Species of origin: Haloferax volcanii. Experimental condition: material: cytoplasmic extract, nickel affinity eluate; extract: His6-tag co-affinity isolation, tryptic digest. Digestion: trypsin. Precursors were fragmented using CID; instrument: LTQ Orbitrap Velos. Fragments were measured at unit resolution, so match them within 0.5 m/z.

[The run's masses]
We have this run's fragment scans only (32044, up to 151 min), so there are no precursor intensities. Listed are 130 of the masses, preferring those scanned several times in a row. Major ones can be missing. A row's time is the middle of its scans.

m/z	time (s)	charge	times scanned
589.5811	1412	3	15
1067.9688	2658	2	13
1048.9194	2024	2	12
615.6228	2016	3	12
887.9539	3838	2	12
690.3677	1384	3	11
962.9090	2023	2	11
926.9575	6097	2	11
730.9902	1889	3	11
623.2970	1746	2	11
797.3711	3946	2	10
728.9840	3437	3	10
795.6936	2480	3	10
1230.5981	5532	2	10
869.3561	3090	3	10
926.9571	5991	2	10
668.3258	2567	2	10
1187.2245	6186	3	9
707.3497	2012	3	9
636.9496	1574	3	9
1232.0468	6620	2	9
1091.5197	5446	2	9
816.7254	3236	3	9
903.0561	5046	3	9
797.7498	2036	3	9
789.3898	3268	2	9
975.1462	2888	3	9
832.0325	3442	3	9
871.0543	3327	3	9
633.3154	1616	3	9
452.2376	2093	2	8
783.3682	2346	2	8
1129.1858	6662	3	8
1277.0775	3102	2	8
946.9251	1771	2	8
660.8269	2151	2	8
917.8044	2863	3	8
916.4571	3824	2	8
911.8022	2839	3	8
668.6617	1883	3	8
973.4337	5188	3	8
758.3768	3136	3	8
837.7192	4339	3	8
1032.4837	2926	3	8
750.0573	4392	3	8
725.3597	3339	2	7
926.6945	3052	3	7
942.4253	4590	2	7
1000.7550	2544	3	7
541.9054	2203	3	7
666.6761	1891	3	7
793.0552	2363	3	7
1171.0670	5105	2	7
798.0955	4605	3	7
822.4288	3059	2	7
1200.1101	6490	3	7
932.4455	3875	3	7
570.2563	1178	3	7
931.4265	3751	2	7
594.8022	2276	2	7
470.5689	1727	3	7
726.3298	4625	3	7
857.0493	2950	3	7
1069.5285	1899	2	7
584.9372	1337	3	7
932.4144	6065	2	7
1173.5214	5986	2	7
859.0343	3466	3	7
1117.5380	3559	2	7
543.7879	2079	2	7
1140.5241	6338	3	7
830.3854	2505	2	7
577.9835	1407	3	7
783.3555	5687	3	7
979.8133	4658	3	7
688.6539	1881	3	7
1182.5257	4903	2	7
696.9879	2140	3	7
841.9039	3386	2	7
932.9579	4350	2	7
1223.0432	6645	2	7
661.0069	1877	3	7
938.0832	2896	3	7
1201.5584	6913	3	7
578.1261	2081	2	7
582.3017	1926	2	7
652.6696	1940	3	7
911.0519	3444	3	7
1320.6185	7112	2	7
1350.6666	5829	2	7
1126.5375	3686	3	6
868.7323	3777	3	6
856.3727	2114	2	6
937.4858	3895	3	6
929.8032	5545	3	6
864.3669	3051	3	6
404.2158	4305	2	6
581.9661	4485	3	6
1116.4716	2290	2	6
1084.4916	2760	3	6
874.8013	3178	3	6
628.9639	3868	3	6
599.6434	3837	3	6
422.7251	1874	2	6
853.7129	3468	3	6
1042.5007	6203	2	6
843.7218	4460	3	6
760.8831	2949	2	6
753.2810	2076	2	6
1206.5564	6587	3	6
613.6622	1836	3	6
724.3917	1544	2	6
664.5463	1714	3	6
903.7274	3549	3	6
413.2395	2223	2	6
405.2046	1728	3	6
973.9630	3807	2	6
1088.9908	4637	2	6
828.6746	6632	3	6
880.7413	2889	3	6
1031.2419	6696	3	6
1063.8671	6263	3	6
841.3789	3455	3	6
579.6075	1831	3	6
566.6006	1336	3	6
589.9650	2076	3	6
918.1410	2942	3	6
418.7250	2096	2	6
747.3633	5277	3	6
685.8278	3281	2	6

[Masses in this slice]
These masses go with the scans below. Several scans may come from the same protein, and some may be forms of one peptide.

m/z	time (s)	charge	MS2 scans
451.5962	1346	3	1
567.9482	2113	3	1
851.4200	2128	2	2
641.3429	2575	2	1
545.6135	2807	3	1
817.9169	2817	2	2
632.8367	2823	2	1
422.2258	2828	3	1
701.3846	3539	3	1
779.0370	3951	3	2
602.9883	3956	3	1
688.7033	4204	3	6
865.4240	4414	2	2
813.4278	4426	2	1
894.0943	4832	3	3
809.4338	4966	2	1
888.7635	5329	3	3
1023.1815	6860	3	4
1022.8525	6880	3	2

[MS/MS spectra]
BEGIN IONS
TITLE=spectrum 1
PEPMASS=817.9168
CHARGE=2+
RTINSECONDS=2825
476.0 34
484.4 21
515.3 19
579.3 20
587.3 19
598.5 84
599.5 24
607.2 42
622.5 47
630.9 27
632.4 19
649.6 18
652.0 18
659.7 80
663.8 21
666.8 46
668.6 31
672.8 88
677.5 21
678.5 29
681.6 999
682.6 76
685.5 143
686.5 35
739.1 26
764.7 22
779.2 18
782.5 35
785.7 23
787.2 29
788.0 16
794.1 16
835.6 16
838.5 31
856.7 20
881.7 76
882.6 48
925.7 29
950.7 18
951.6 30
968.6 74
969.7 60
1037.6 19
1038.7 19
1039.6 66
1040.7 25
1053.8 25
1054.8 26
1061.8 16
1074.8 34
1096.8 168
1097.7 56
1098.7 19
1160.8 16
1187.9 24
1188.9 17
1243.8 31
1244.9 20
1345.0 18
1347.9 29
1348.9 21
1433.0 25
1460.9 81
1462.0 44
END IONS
Proposed peptide: ASDTFGASGRSPNVLR
ID confidence: near certain
What each peak is: b6 at 579.3, y5 at 598.5, y5 isotope at 599.5, y12^2 at 630.9, y6-NH3 at 668.6, y13-H2O^2 or y13-NH3^2 at 672.8, y13^2 at 681.6, y6 at 685.5, y6 isotope at 686.5, y14^2 at 739.1, y15^2 at 782.5, y8-NH3 at 881.7, y8-NH3 isotope at 882.6, y9-NH3 at 968.6, y10-NH3 at 1039.6, y10-NH3 isotope at 1040.7, y11-NH3 at 1096.8, y11-NH3 isotope at 1097.7, y12-NH3 at 1243.8, y12-NH3 isotope at 1244.9, b14 at 1347.9, b14 isotope at 1348.9, b15 at 1460.9, b15 isotope at 1462.0

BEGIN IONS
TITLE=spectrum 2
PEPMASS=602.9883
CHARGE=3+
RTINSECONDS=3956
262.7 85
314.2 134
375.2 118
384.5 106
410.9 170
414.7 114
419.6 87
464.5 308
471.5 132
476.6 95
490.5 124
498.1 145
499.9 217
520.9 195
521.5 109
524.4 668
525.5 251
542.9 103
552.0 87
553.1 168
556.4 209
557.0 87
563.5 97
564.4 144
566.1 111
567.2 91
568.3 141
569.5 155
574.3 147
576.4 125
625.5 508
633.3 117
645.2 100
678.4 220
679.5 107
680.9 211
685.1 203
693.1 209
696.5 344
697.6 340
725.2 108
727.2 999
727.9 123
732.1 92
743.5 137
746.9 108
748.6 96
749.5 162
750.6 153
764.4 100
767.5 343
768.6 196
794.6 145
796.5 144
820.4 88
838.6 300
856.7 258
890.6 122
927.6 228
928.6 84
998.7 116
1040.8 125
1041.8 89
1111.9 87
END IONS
Proposed peptide: LSDAREALLAAATPHDR
ID confidence: near certain
What each peak is: y7^2 at 384.5, y9^2 or b9-H2O^2 at 476.6, b10^2 at 520.9, y4 at 524.4, y4 isotope at 525.5, b11^2 at 556.4, y5 at 625.5, y6 at 696.5, b7 at 743.5, y7-H2O at 749.5, y7 at 767.5, y7 isotope at 768.6, y8 at 838.6, b8 at 856.7, b10 at 1040.8, b10 isotope at 1041.8

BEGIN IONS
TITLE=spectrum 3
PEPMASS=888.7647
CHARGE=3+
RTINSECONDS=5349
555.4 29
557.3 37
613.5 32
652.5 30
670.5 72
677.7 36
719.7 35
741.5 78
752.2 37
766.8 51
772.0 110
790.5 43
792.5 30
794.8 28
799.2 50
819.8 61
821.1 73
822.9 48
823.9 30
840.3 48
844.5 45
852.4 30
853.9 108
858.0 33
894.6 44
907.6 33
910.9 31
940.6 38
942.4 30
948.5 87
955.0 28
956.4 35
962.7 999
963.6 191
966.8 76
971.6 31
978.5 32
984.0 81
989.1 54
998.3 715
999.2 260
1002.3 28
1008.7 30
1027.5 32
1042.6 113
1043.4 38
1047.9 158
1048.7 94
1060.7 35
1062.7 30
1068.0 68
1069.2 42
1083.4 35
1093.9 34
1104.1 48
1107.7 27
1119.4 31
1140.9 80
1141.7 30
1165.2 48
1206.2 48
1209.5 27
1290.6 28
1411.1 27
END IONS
Proposed peptide: ALAEDAVAPADVPGYDRAAMDGYAVR
ID confidence: likely
What each peak is: b8 at 741.5, y15^2 at 821.1, y18^2 at 962.7, b20-H2O^2 at 984.0, y19^2 at 998.3, y20^2 at 1047.9, y22^2 at 1140.9

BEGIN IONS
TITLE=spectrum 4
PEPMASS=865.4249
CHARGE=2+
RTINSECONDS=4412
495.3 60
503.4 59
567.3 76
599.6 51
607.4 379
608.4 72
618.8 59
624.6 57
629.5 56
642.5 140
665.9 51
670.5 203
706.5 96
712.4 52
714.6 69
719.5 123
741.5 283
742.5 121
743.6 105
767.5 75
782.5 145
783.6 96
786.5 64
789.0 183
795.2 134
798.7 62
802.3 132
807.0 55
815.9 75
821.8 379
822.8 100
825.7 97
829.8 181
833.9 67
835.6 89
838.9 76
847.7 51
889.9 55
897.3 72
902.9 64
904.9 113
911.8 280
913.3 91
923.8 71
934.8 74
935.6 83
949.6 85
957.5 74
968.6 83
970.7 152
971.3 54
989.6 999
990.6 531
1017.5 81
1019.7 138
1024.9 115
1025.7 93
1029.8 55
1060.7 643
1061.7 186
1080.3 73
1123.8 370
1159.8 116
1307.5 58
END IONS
Proposed peptide: ALAEDAVAPADVPGYDR
ID confidence: very likely
What each peak is: y5 at 607.4, y5 isotope at 608.4, a7 at 642.5, b7 at 670.5, y6 at 706.5, b8 at 741.5, b8 isotope at 742.5, y9 at 989.6, y9 isotope at 990.6, y10 at 1060.7, y10 isotope at 1061.7, b12 at 1123.8, y11 at 1159.8

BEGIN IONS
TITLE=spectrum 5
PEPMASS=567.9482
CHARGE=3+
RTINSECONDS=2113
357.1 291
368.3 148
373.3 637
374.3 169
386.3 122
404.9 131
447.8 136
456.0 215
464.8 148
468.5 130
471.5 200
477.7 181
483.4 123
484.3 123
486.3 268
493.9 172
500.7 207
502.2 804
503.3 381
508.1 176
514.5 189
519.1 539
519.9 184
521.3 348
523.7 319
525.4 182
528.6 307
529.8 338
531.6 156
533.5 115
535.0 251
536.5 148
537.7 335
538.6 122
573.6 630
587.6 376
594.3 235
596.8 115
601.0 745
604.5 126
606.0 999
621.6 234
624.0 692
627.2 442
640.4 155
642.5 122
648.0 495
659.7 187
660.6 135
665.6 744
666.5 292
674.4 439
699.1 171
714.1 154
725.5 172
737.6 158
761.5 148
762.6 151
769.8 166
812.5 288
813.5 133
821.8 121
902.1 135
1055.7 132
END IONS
Proposed peptide: VKLDPSGDESTAEPTR
ID confidence: near certain
What each peak is: y3 at 373.3, y3 isotope at 374.3, b9^2 at 471.5, y4-H2O at 484.3, a5 at 525.4, b12^2 at 601.0, y12^2 at 624.0, b6 at 640.4, b13^2 at 665.6, y6 at 674.4, b14^2 at 714.1, y7 at 761.5, b8 at 812.5, b8 isotope at 813.5

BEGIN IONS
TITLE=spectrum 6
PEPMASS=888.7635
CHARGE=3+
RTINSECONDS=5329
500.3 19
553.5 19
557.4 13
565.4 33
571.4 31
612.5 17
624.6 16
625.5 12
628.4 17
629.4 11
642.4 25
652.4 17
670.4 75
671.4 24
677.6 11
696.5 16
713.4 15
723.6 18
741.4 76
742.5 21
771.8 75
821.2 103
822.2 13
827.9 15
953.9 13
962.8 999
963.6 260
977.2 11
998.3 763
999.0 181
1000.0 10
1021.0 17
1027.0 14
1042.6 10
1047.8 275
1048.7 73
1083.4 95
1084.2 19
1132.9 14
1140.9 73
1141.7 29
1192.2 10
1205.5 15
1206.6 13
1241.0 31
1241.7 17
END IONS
Proposed peptide: ALAEDAVAPADVPGYDRAAMDGYAVR
ID confidence: very likely
What each peak is: y5 at 565.4, b6 at 571.4, b7 at 670.4, b7 isotope at 671.4, b8 at 741.4, b8 isotope at 742.5, y15^2 at 821.2, y18^2 at 962.8, y19^2 at 998.3, y20^2 at 1047.8, y21^2 at 1083.4, y22^2 at 1140.9, y24^2 at 1241.0

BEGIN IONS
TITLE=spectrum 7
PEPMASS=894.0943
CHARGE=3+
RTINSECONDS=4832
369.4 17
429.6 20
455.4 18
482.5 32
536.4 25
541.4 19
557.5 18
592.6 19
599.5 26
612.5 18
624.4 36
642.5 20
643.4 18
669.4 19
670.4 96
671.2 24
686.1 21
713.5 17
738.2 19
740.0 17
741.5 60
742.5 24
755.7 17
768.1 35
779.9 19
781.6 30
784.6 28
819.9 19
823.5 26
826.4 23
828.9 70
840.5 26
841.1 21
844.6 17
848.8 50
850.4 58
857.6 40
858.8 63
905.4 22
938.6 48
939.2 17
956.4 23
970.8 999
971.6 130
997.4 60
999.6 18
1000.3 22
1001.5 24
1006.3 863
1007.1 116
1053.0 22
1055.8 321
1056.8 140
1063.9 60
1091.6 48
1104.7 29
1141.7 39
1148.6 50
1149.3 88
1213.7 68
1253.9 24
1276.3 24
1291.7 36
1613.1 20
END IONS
Compared with scan 6, this peptide measures about 15.99 Da heavier. The peaks in common include scan 6's b7 and b8. Moved by the same mass, divided by the ion's charge: that scan's y15^2 to 828.9, y18^2 to 970.8, y19^2 to 1006.3, y20^2 to 1055.8, y22^2 to 1148.6.
Proposed peptide: ALAEDAVAPADVPGYDRAAM(ox)DGYAVR
ID confidence: very likely
What each peak is: b7 at 670.4, b7 isotope at 671.2, b8 at 741.5, b8 isotope at 742.5, y15^2 at 828.9, y18^2 at 970.8, y19^2 at 1006.3, y20^2 at 1055.8, y22^2 at 1148.6, b25^2 at 1253.9

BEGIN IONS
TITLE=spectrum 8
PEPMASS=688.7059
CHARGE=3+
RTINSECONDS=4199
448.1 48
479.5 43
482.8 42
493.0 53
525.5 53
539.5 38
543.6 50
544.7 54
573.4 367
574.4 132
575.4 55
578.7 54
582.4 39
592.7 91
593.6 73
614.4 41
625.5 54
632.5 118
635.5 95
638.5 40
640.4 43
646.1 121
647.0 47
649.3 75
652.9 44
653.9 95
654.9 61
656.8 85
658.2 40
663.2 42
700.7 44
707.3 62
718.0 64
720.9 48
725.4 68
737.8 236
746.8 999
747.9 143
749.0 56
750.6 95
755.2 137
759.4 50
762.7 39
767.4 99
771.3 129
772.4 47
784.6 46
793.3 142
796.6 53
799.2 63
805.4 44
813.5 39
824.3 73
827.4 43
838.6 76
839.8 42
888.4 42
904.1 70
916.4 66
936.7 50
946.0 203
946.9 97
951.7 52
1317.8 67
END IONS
Proposed peptide: TRLSDAREALLAAATPHDR
ID confidence: near certain
What each peak is: b5 at 573.4, b5 isotope at 574.4, b17^3 at 592.7, y5 at 625.5, y14-H2O^2 or y14-NH3^2 at 737.8, y14^2 at 746.8, y7-NH3 at 750.6, y7 at 767.4, b15^2 at 771.3, y17^2 at 904.1, y9 at 951.7

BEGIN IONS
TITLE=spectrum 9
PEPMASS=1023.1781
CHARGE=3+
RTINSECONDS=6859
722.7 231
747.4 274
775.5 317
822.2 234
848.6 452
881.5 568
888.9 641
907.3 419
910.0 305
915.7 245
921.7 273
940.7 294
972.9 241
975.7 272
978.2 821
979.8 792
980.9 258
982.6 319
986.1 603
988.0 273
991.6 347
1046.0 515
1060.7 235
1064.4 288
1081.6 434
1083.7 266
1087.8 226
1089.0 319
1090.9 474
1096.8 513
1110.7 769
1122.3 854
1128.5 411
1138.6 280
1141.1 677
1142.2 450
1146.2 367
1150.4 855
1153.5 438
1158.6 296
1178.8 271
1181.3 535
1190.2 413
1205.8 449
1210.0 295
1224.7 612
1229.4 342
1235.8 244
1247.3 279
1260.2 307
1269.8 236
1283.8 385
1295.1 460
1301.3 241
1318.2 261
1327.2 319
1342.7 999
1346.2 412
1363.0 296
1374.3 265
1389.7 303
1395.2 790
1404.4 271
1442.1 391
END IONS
Proposed peptide: VSVVPTGEELVESDPGPGEVIETN(deam)GLTVSR
ID confidence: toss-up
What each peak is: y7 at 747.4, y8 at 848.6, y19^2 at 979.8, y10 at 1090.9, b11 or b22^2 at 1110.7, y22^2 at 1150.4, b24-H2O^2 at 1210.0, b25^2 at 1247.3

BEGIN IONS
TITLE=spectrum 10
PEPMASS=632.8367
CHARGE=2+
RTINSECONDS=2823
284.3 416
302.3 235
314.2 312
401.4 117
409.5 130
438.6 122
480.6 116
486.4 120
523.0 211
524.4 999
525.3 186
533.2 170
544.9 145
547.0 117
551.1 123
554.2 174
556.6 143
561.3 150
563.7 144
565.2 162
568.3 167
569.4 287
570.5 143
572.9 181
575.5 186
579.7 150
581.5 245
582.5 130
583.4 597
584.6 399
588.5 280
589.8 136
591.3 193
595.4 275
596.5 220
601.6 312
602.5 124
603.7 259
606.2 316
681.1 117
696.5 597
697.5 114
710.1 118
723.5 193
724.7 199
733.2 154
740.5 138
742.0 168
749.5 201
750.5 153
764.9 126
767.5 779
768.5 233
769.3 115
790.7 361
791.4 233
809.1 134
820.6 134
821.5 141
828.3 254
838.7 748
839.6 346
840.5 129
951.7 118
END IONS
Relative to scan 2, this peptide measures about 542.28 Da lighter. Shared peaks include that scan's y4, y6 and y7. Moved by the same mass: scan 2's b8 to 314.2 (b3 here).
Proposed peptide: EALLAAATPHDR
ID confidence: near certain
What each peak is: b3 at 314.2, y4 at 524.4, y4 isotope at 525.3, b6 at 569.4, b6 isotope at 570.5, y6 at 696.5, y6 isotope at 697.5, b8-H2O at 723.5, y7 at 767.5, y7 isotope at 768.5, b9-H2O or y8-H2O at 820.6, y8 or b9 at 838.7, y9 at 951.7

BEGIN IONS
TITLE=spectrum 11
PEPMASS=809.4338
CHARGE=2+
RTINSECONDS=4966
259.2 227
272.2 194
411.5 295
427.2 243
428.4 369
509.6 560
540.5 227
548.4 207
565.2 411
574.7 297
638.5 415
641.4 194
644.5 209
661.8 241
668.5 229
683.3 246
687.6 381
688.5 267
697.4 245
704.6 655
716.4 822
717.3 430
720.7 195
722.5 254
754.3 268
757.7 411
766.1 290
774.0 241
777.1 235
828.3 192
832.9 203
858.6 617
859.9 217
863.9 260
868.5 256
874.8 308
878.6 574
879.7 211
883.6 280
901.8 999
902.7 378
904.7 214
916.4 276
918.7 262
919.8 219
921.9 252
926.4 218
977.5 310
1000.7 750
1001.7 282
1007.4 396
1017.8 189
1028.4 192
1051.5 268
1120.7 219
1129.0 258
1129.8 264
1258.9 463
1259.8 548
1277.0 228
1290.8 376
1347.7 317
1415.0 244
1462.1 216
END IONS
Proposed peptide: SVGVEEVTLFERPR
ID confidence: near certain
What each peak is: y2 at 272.2, y3 at 428.4, y8^2 at 509.6, y10^2 at 638.5, y5 at 704.6, y12^2 at 716.4, b13^2 at 722.5, y13^2 at 766.1, y7 at 918.7, y8 at 1017.8

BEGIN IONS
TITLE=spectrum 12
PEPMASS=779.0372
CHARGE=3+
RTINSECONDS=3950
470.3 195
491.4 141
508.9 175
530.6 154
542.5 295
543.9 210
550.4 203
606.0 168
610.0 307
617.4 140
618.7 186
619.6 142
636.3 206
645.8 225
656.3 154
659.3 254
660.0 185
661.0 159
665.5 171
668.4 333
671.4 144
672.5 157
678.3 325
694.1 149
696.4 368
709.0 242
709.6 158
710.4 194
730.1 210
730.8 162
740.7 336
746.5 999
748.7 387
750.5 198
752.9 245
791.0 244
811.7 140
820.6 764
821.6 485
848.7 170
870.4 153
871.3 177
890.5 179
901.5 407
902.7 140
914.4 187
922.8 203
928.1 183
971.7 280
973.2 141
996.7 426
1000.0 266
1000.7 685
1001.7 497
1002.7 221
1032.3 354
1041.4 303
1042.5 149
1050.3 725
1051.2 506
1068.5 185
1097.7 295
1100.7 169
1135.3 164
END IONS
Proposed peptide: VHTGSDVPEGADAVVMVEHTER
ID confidence: very likely
What each peak is: y4 at 542.5, b13-H2O^2 at 610.0, b14^2 at 668.4, y5 at 671.4, b20^3 or b7-H2O at 678.3, b7 at 696.4, y21^3 at 746.5, y15^2 at 820.6, y7 at 901.5, y7 isotope at 902.7, y8 at 1000.7, y8 isotope at 1001.7, y20^2 at 1050.3

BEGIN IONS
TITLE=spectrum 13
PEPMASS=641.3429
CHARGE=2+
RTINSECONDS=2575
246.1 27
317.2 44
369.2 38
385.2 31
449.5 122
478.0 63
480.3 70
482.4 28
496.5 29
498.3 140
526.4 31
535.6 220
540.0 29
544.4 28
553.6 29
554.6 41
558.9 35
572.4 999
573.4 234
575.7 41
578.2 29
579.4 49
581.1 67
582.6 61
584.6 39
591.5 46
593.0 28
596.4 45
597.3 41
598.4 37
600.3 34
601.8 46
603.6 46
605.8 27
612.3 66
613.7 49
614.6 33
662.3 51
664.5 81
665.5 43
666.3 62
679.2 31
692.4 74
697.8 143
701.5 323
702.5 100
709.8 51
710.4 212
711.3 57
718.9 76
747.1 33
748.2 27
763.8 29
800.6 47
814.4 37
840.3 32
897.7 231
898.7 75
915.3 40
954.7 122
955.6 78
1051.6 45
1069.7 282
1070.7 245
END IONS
Proposed peptide: IVDGPVEPGTAAR
ID confidence: near certain
What each peak is: y3 at 317.2, y9^2 at 449.5, b5 at 482.4, y11^2 at 535.6, y6 at 572.4, y6 isotope at 573.4, b7-H2O at 692.4, y7 at 701.5, y7 isotope at 702.5, b7 at 710.4, b7 isotope at 711.3, y8 at 800.6, y9 at 897.7, y9 isotope at 898.7, y10 at 954.7, y10 isotope at 955.6, y11-H2O at 1051.6, y11 at 1069.7

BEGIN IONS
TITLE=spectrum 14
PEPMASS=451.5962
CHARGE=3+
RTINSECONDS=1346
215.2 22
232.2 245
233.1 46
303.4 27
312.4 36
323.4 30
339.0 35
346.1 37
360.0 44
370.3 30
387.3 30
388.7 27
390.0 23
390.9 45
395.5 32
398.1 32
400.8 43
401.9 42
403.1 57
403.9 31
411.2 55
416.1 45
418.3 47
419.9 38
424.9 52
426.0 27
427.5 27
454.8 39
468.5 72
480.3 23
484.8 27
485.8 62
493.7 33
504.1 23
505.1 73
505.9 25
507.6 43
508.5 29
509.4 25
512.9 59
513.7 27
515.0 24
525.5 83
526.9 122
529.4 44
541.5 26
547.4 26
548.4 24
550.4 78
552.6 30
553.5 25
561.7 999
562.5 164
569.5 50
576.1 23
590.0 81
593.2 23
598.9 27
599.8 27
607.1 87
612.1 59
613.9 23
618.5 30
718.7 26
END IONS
Proposed peptide: IVRRPLAEADGR
ID confidence: near certain
What each peak is: y2 at 232.2, y4 at 418.3, b4 at 525.5, b10^2 at 561.7, b11^2 at 590.0

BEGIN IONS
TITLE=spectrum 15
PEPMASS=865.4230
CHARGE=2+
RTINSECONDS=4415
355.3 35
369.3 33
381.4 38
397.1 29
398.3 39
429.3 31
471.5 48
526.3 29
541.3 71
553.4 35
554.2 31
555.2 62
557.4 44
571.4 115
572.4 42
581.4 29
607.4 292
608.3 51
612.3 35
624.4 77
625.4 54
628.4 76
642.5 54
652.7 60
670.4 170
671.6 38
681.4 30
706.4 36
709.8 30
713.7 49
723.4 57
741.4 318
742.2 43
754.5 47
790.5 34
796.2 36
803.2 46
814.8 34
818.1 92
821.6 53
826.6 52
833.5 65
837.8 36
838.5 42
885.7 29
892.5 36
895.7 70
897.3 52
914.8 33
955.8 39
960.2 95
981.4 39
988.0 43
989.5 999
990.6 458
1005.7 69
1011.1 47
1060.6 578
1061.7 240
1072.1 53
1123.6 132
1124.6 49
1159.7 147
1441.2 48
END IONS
Same precursor as scan 4 and at about the same time. Shared peaks include that scan's b7, b8, b12, y5, y6, y9, y10 and y11.
Proposed peptide: ALAEDAVAPADVPGYDR
ID confidence: near certain
What each peak is: b6-H2O at 553.4, b6 at 571.4, b6 isotope at 572.4, y5 at 607.4, y5 isotope at 608.3, a7 at 642.5, b7 at 670.4, b7 isotope at 671.6, y6 at 706.4, b8-H2O at 723.4, b8 at 741.4, b9 at 838.5, y8 at 892.5, y9 at 989.5, y9 isotope at 990.6, y10 at 1060.6, y10 isotope at 1061.7, b12 at 1123.6, b12 isotope at 1124.6, y11 at 1159.7

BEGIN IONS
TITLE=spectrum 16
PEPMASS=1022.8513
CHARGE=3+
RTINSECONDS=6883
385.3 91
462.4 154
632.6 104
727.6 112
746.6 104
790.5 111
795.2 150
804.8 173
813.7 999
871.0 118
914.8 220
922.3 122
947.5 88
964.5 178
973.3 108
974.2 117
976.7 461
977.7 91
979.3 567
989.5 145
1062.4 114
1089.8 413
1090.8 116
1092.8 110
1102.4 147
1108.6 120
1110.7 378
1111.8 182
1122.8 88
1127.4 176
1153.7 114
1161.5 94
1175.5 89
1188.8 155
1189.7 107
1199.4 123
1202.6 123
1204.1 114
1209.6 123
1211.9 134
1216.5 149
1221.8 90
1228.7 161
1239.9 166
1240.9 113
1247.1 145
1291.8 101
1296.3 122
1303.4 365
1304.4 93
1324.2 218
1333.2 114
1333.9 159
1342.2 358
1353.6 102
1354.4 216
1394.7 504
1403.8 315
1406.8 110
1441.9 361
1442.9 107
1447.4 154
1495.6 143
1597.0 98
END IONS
Proposed peptide: VSVVPTGEELVESDPGPGEVIETNGLTVSR
ID confidence: very likely
What each peak is: b4 at 385.3, y4 at 462.4, y6 at 632.6, y7 at 746.6, y16^2 at 813.7, y17^2 at 871.0, y18^2 at 914.8, y9 at 976.7, y9 isotope at 977.7, y19^2 at 979.3, b20^2 at 989.5, y10 at 1089.8, y10 isotope at 1090.8, b11-H2O at 1092.8, b11 or b22^2 at 1110.7, b23^2 at 1161.5, y11 at 1188.8, y11 isotope at 1189.7, b12-H2O at 1221.8, b12 at 1239.9, b12 isotope at 1240.9, b25^2 at 1247.1, b26^2 at 1303.4, b14 at 1441.9, b14 isotope at 1442.9

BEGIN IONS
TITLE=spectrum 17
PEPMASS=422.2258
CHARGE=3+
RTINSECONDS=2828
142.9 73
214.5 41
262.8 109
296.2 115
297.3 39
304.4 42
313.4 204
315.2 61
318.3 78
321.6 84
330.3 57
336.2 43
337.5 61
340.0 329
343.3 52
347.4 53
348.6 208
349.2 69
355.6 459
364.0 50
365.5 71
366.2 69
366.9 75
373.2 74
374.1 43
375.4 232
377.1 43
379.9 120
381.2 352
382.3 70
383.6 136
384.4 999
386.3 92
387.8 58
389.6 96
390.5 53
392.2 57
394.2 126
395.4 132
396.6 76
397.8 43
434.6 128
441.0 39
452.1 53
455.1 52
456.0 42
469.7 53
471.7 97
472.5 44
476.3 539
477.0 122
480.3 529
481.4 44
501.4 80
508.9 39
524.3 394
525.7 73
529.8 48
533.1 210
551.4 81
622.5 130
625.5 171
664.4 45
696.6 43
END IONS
Compared with scan 2, the neutral mass is about 542.29 Da lighter. Shared peaks include scan 2's y4, y5 and y7^2.
Proposed peptide: EALLAAATPHDR
ID confidence: near certain
What each peak is: y4^2 at 262.8, b3-H2O at 296.2, y5^2 at 313.4, y6^2 at 348.6, y10^3 at 355.6, y7-H2O^2 at 375.4, y7^2 at 384.4, y9^2 at 476.3, b5-H2O at 480.3, b5-H2O isotope at 481.4, y4 at 524.3, y10^2 at 533.1, b6-H2O at 551.4, y5 at 625.5

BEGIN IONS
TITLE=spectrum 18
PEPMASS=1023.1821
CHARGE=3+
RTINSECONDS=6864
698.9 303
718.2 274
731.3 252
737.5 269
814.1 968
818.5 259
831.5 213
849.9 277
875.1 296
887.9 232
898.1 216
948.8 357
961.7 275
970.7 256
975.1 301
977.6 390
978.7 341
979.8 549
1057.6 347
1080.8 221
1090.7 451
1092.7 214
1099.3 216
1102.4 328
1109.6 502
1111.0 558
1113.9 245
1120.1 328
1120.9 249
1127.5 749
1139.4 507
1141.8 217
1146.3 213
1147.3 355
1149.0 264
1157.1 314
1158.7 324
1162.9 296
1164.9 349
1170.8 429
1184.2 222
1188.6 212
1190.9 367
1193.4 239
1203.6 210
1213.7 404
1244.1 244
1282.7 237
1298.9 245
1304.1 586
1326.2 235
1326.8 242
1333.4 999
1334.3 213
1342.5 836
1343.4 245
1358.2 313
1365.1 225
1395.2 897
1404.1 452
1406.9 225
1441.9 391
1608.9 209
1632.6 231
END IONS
Proposed peptide: VSVVPTGEELVESDPGPGEVIETN(deam)GLTVSR
ID confidence: toss-up
What each peak is: y16^2 at 814.1, y8-NH3 at 831.5, y19-H2O^2 at 970.7, y9 at 977.6, y19^2 at 979.8, y10 at 1090.7, b11-H2O at 1092.7, b22^2 at 1111.0, a13 at 1298.9, b26^2 at 1304.1, b13 at 1326.8, y26^2 at 1342.5, b28^2 at 1404.1

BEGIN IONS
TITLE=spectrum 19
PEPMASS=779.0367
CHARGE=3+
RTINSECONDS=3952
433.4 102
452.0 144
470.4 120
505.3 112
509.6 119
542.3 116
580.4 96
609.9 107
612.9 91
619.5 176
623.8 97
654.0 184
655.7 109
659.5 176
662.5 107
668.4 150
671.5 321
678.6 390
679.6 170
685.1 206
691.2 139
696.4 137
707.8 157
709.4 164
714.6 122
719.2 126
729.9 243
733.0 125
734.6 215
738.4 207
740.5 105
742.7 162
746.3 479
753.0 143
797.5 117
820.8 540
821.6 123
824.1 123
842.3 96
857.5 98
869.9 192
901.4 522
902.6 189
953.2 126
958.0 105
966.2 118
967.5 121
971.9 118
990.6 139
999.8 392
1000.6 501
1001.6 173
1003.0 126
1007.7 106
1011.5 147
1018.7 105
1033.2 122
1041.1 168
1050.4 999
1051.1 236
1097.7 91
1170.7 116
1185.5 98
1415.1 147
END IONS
The same precursor as scan 12 and at about the same time. The peaks in common include that scan's b7, y4, y5, y7, y8, y15^2 and y21^3.
Proposed peptide: VHTGSDVPEGADAVVMVEHTER
ID confidence: near certain
What each peak is: y4 at 542.3, b13-H2O^2 at 609.9, b14-H2O^2 at 659.5, b14^2 or a7 at 668.4, y5 at 671.5, b7 at 696.4, y13^2 at 707.8, y21^3 at 746.3, y15^2 at 820.8, b17-H2O^2 at 824.1, y16^2 at 869.9, y7 at 901.4, y7 isotope at 902.6, b19^2 at 966.2, y19^2 at 999.8, y8 at 1000.6, y8 isotope at 1001.6, b20-H2O^2 at 1007.7, b11 or y20^2 at 1050.4, y10 at 1170.7

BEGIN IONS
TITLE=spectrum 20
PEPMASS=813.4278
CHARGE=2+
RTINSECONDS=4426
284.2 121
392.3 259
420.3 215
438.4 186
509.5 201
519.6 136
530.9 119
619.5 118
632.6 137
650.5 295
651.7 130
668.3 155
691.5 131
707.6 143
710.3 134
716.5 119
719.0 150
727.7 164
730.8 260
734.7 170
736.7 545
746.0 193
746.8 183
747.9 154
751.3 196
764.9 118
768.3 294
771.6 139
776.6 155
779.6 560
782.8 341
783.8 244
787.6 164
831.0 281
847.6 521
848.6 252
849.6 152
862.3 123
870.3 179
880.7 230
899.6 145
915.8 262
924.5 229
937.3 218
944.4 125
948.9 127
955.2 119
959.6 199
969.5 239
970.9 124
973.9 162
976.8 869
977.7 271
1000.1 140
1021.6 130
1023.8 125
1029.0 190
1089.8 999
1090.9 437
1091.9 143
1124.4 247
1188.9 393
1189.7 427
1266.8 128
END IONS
Compared with scan 16, the neutral mass is about 1440.69 Da lighter. Shared peaks include that scan's y9, y10 and y11.
Proposed peptide: PGPGEVIETNGLTVSR
ID confidence: near certain
What each peak is: b5-H2O at 420.3, b5 at 438.4, a6 at 509.5, y6 or b7-H2O at 632.6, b7 at 650.5, b7 isotope at 651.7, y14^2 at 736.7, b8 at 779.6, y8 at 847.6, y8 isotope at 848.6, b9 at 880.7, y9 at 976.8, y9 isotope at 977.7, y10 at 1089.8, y10 isotope at 1090.9, y11 at 1188.9

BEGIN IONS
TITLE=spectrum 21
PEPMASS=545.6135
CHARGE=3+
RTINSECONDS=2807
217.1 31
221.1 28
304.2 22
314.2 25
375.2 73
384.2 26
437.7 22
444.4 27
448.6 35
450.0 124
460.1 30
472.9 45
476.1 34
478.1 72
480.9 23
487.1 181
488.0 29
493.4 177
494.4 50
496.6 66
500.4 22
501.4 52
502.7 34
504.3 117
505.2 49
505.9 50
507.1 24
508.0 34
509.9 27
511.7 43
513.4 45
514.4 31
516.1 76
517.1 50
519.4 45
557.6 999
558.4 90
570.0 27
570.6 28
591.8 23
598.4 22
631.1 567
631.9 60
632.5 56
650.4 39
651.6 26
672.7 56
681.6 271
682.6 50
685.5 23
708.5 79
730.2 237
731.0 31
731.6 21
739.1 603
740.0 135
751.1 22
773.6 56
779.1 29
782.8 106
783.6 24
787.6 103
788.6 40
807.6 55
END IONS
The same neutral mass as scan 1, at another charge and at about the same time. Recurring here: scan 1's y5, y6, y12^2, y13^2, y14^2 and y15^2.
Proposed peptide: ASDTFGASGRSPNVLR
ID confidence: near certain
What each peak is: b4 at 375.2, y8^2 at 450.0, y14-H2O^3 at 487.1, y9^2 at 493.4, y4 at 501.4, b5-H2O at 504.3, b5-H2O isotope at 505.2, y11^2 at 557.6, y5 at 598.4, y12^2 at 631.1, b7 at 650.4, y13^2 at 681.6, y6 at 685.5, y14^2 at 739.1, y15^2 at 782.8

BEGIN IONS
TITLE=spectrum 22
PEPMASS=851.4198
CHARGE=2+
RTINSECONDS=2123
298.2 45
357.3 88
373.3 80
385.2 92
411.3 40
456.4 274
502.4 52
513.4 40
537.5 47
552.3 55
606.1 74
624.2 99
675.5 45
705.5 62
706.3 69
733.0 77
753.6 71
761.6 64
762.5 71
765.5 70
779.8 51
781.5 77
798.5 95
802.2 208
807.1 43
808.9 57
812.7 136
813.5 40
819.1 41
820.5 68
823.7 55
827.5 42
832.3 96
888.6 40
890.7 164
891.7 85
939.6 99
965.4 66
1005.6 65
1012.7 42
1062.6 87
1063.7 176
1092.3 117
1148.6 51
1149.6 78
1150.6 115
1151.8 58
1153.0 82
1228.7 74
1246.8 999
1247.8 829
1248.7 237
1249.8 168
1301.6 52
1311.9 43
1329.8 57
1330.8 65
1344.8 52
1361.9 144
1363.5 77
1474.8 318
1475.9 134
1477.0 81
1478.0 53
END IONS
The same neutral mass as scan 5, at another charge and at about the same time. Recurring here: that scan's b8, y3, y7 and y12^2.
Proposed peptide: VKLDPSGDESTAEPTR
ID confidence: near certain
What each peak is: y3 at 373.3, b4 at 456.4, y4 at 502.4, y12^2 at 624.2, y7 at 761.6, y15^2 at 802.2, b8 at 812.7, y8 at 890.7, y8 isotope at 891.7, y9 at 1005.6, y10 at 1062.6, y11 at 1149.6, y12-H2O at 1228.7, y12 at 1246.8, y12 isotope at 1247.8, b13-H2O at 1311.9, b13 at 1329.8, y13-NH3 at 1344.8, y13 at 1361.9, y14 at 1474.8, y14 isotope at 1475.9

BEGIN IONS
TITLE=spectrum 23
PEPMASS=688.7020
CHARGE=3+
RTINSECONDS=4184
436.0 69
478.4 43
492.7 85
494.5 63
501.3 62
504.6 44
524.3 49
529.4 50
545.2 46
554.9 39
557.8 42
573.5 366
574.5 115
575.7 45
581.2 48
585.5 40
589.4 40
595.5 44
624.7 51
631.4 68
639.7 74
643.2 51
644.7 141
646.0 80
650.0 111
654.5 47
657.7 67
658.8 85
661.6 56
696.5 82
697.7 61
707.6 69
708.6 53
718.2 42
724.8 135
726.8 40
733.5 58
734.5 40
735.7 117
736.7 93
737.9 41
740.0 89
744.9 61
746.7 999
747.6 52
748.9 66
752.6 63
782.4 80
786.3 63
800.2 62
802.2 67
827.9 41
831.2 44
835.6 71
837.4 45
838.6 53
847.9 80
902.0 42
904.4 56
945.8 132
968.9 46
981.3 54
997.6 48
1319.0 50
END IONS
Compared with scan 2, this peptide measures about 257.14 Da heavier. Shared peaks include that scan's y4, y6 and y8.
Proposed peptide: TRLSDAREALLAAATPHDR
ID confidence: near certain
What each peak is: y4 at 524.3, b5 at 573.5, b5 isotope at 574.5, b6 at 644.7, y6 at 696.5, y14^2 at 746.7, y8 at 838.6, b18^2 at 945.8

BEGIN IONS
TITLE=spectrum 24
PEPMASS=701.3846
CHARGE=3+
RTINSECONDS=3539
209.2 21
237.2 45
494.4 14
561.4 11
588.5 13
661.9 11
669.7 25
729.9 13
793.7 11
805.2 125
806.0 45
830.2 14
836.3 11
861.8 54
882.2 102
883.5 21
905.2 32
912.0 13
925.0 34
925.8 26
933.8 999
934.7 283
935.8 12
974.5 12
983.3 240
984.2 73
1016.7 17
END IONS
Proposed peptide: HVGSLPERPLPTQEATLTR
ID confidence: very likely
What each peak is: a2 at 209.2, b2 at 237.2, b5 at 494.4, y14^2 at 805.2, y15^2 at 861.8, y17^2 at 933.8, y18^2 at 983.3, y9 at 1016.7

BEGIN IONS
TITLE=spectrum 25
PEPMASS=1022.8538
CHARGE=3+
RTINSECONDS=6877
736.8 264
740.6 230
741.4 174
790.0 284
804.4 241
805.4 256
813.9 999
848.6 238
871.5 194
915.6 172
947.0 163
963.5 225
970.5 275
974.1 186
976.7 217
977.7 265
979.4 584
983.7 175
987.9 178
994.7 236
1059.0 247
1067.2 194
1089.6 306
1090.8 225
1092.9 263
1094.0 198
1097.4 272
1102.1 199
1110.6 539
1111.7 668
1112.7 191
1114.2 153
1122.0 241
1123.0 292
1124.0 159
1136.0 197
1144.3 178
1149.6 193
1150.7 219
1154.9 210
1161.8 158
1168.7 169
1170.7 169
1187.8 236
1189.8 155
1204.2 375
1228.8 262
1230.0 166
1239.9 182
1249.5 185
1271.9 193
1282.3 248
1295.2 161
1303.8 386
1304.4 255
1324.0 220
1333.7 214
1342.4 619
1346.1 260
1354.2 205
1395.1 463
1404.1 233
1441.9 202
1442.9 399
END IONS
The same precursor as scan 16 and at about the same time. The peaks in common include scan 16's y10, y16^2 and y19^2.
Proposed peptide: VSVVPTGEELVESDPGPGEVIETNGLTVSR
ID confidence: toss-up
What each peak is: y16^2 at 813.9, y19^2 at 979.4, y10 at 1089.6, y10 isotope at 1090.8, b11 or b22^2 at 1110.6, y22^2 at 1149.6

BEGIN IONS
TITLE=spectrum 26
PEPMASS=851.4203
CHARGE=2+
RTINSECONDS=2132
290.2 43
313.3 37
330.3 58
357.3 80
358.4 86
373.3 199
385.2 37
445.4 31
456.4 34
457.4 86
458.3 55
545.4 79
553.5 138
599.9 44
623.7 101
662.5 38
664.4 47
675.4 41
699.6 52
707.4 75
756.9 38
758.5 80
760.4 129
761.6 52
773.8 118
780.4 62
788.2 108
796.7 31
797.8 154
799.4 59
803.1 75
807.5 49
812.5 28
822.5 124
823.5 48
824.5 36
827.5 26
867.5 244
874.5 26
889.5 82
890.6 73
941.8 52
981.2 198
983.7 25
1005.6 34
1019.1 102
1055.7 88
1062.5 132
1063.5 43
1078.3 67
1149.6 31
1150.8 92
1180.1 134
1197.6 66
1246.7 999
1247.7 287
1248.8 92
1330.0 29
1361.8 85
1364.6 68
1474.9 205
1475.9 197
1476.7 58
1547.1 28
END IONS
The same precursor as scan 22 and at about the same time. Recurring here: that scan's b8, y3, y9, y10, y11, y12, y13 and y14.
Proposed peptide: VKLDPSGDESTAEPTR
ID confidence: near certain
What each peak is: a3 at 313.3, y3 at 373.3, b4 at 456.4, b5 at 553.5, b6-NH3 or y12^2 at 623.7, b8 at 812.5, b9 at 941.8, y9 at 1005.6, y10 at 1062.5, y10 isotope at 1063.5, y11 at 1149.6, y12 at 1246.7, y12 isotope at 1247.7, y13 at 1361.8, y14 at 1474.9, y14 isotope at 1475.9

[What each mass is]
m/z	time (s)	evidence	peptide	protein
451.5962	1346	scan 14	IVRRPLAEADGR	Molybdopterin molybdotransferase MoeA (A0A8T5C3K3)
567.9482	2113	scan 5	VKLDPSGDESTAEPTR	Molybdopterin molybdotransferase MoeA (A0A8T5C3K3)
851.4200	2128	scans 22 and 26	VKLDPSGDESTAEPTR	Molybdopterin molybdotransferase MoeA (A0A8T5C3K3)
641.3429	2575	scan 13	IVDGPVEPGTAAR	Molybdopterin molybdotransferase MoeA (A0A8T5C3K3)
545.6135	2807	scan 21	ASDTFGASGRSPNVLR	Molybdopterin molybdotransferase MoeA (A0A8T5C3K3)
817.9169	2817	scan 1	ASDTFGASGRSPNVLR	Molybdopterin molybdotransferase MoeA (A0A8T5C3K3)
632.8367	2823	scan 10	EALLAAATPHDR	Molybdopterin molybdotransferase MoeA (A0A8T5C3K3)
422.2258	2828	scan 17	EALLAAATPHDR	Molybdopterin molybdotransferase MoeA (A0A8T5C3K3)
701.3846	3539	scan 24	HVGSLPERPLPTQEATLTR	Molybdopterin molybdotransferase MoeA (A0A8T5C3K3)
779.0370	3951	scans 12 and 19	VHTGSDVPEGADAVVMVEHTER	Molybdopterin molybdotransferase MoeA (A0A8T5C3K3)
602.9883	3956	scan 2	LSDAREALLAAATPHDR	Molybdopterin molybdotransferase MoeA (A0A8T5C3K3)
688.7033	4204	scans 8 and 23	TRLSDAREALLAAATPHDR	Molybdopterin molybdotransferase MoeA (A0A8T5C3K3)
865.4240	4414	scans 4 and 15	ALAEDAVAPADVPGYDR	Molybdopterin molybdotransferase MoeA (A0A8T5C3K3)
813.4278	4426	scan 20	PGPGEVIETNGLTVSR	Molybdopterin molybdotransferase MoeA (A0A8T5C3K3)
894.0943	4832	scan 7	ALAEDAVAPADVPGYDRAAM(ox)DGYAVR	Molybdopterin molybdotransferase MoeA (A0A8T5C3K3)
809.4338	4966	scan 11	SVGVEEVTLFERPR	Molybdopterin molybdotransferase MoeA (A0A8T5C3K3)
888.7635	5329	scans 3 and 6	ALAEDAVAPADVPGYDRAAMDGYAVR	Molybdopterin molybdotransferase MoeA (A0A8T5C3K3)
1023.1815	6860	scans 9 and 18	VSVVPTGEELVESDPGPGEVIETN(deam)GLTVSR (uncertain)	Molybdopterin molybdotransferase MoeA (A0A8T5C3K3), if the peptide is right
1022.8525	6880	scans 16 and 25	VSVVPTGEELVESDPGPGEVIETNGLTVSR	Molybdopterin molybdotransferase MoeA (A0A8T5C3K3)

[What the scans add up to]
- Scans 1, 2, 4, 5, 6, 7, 8, 10, 11, 12, 13, 14, 15, 16, 17, 19, 20, 21, 22, 23, 24 and 26: 14 peptides of Molybdopterin molybdotransferase MoeA (JK351_15670, A0A8T5C3K3). These scans cover residues 15-122, 169-212, 318-336 and 350-365 of its 406 residues. Scans 3, 9, 18 and 25 may belong here too.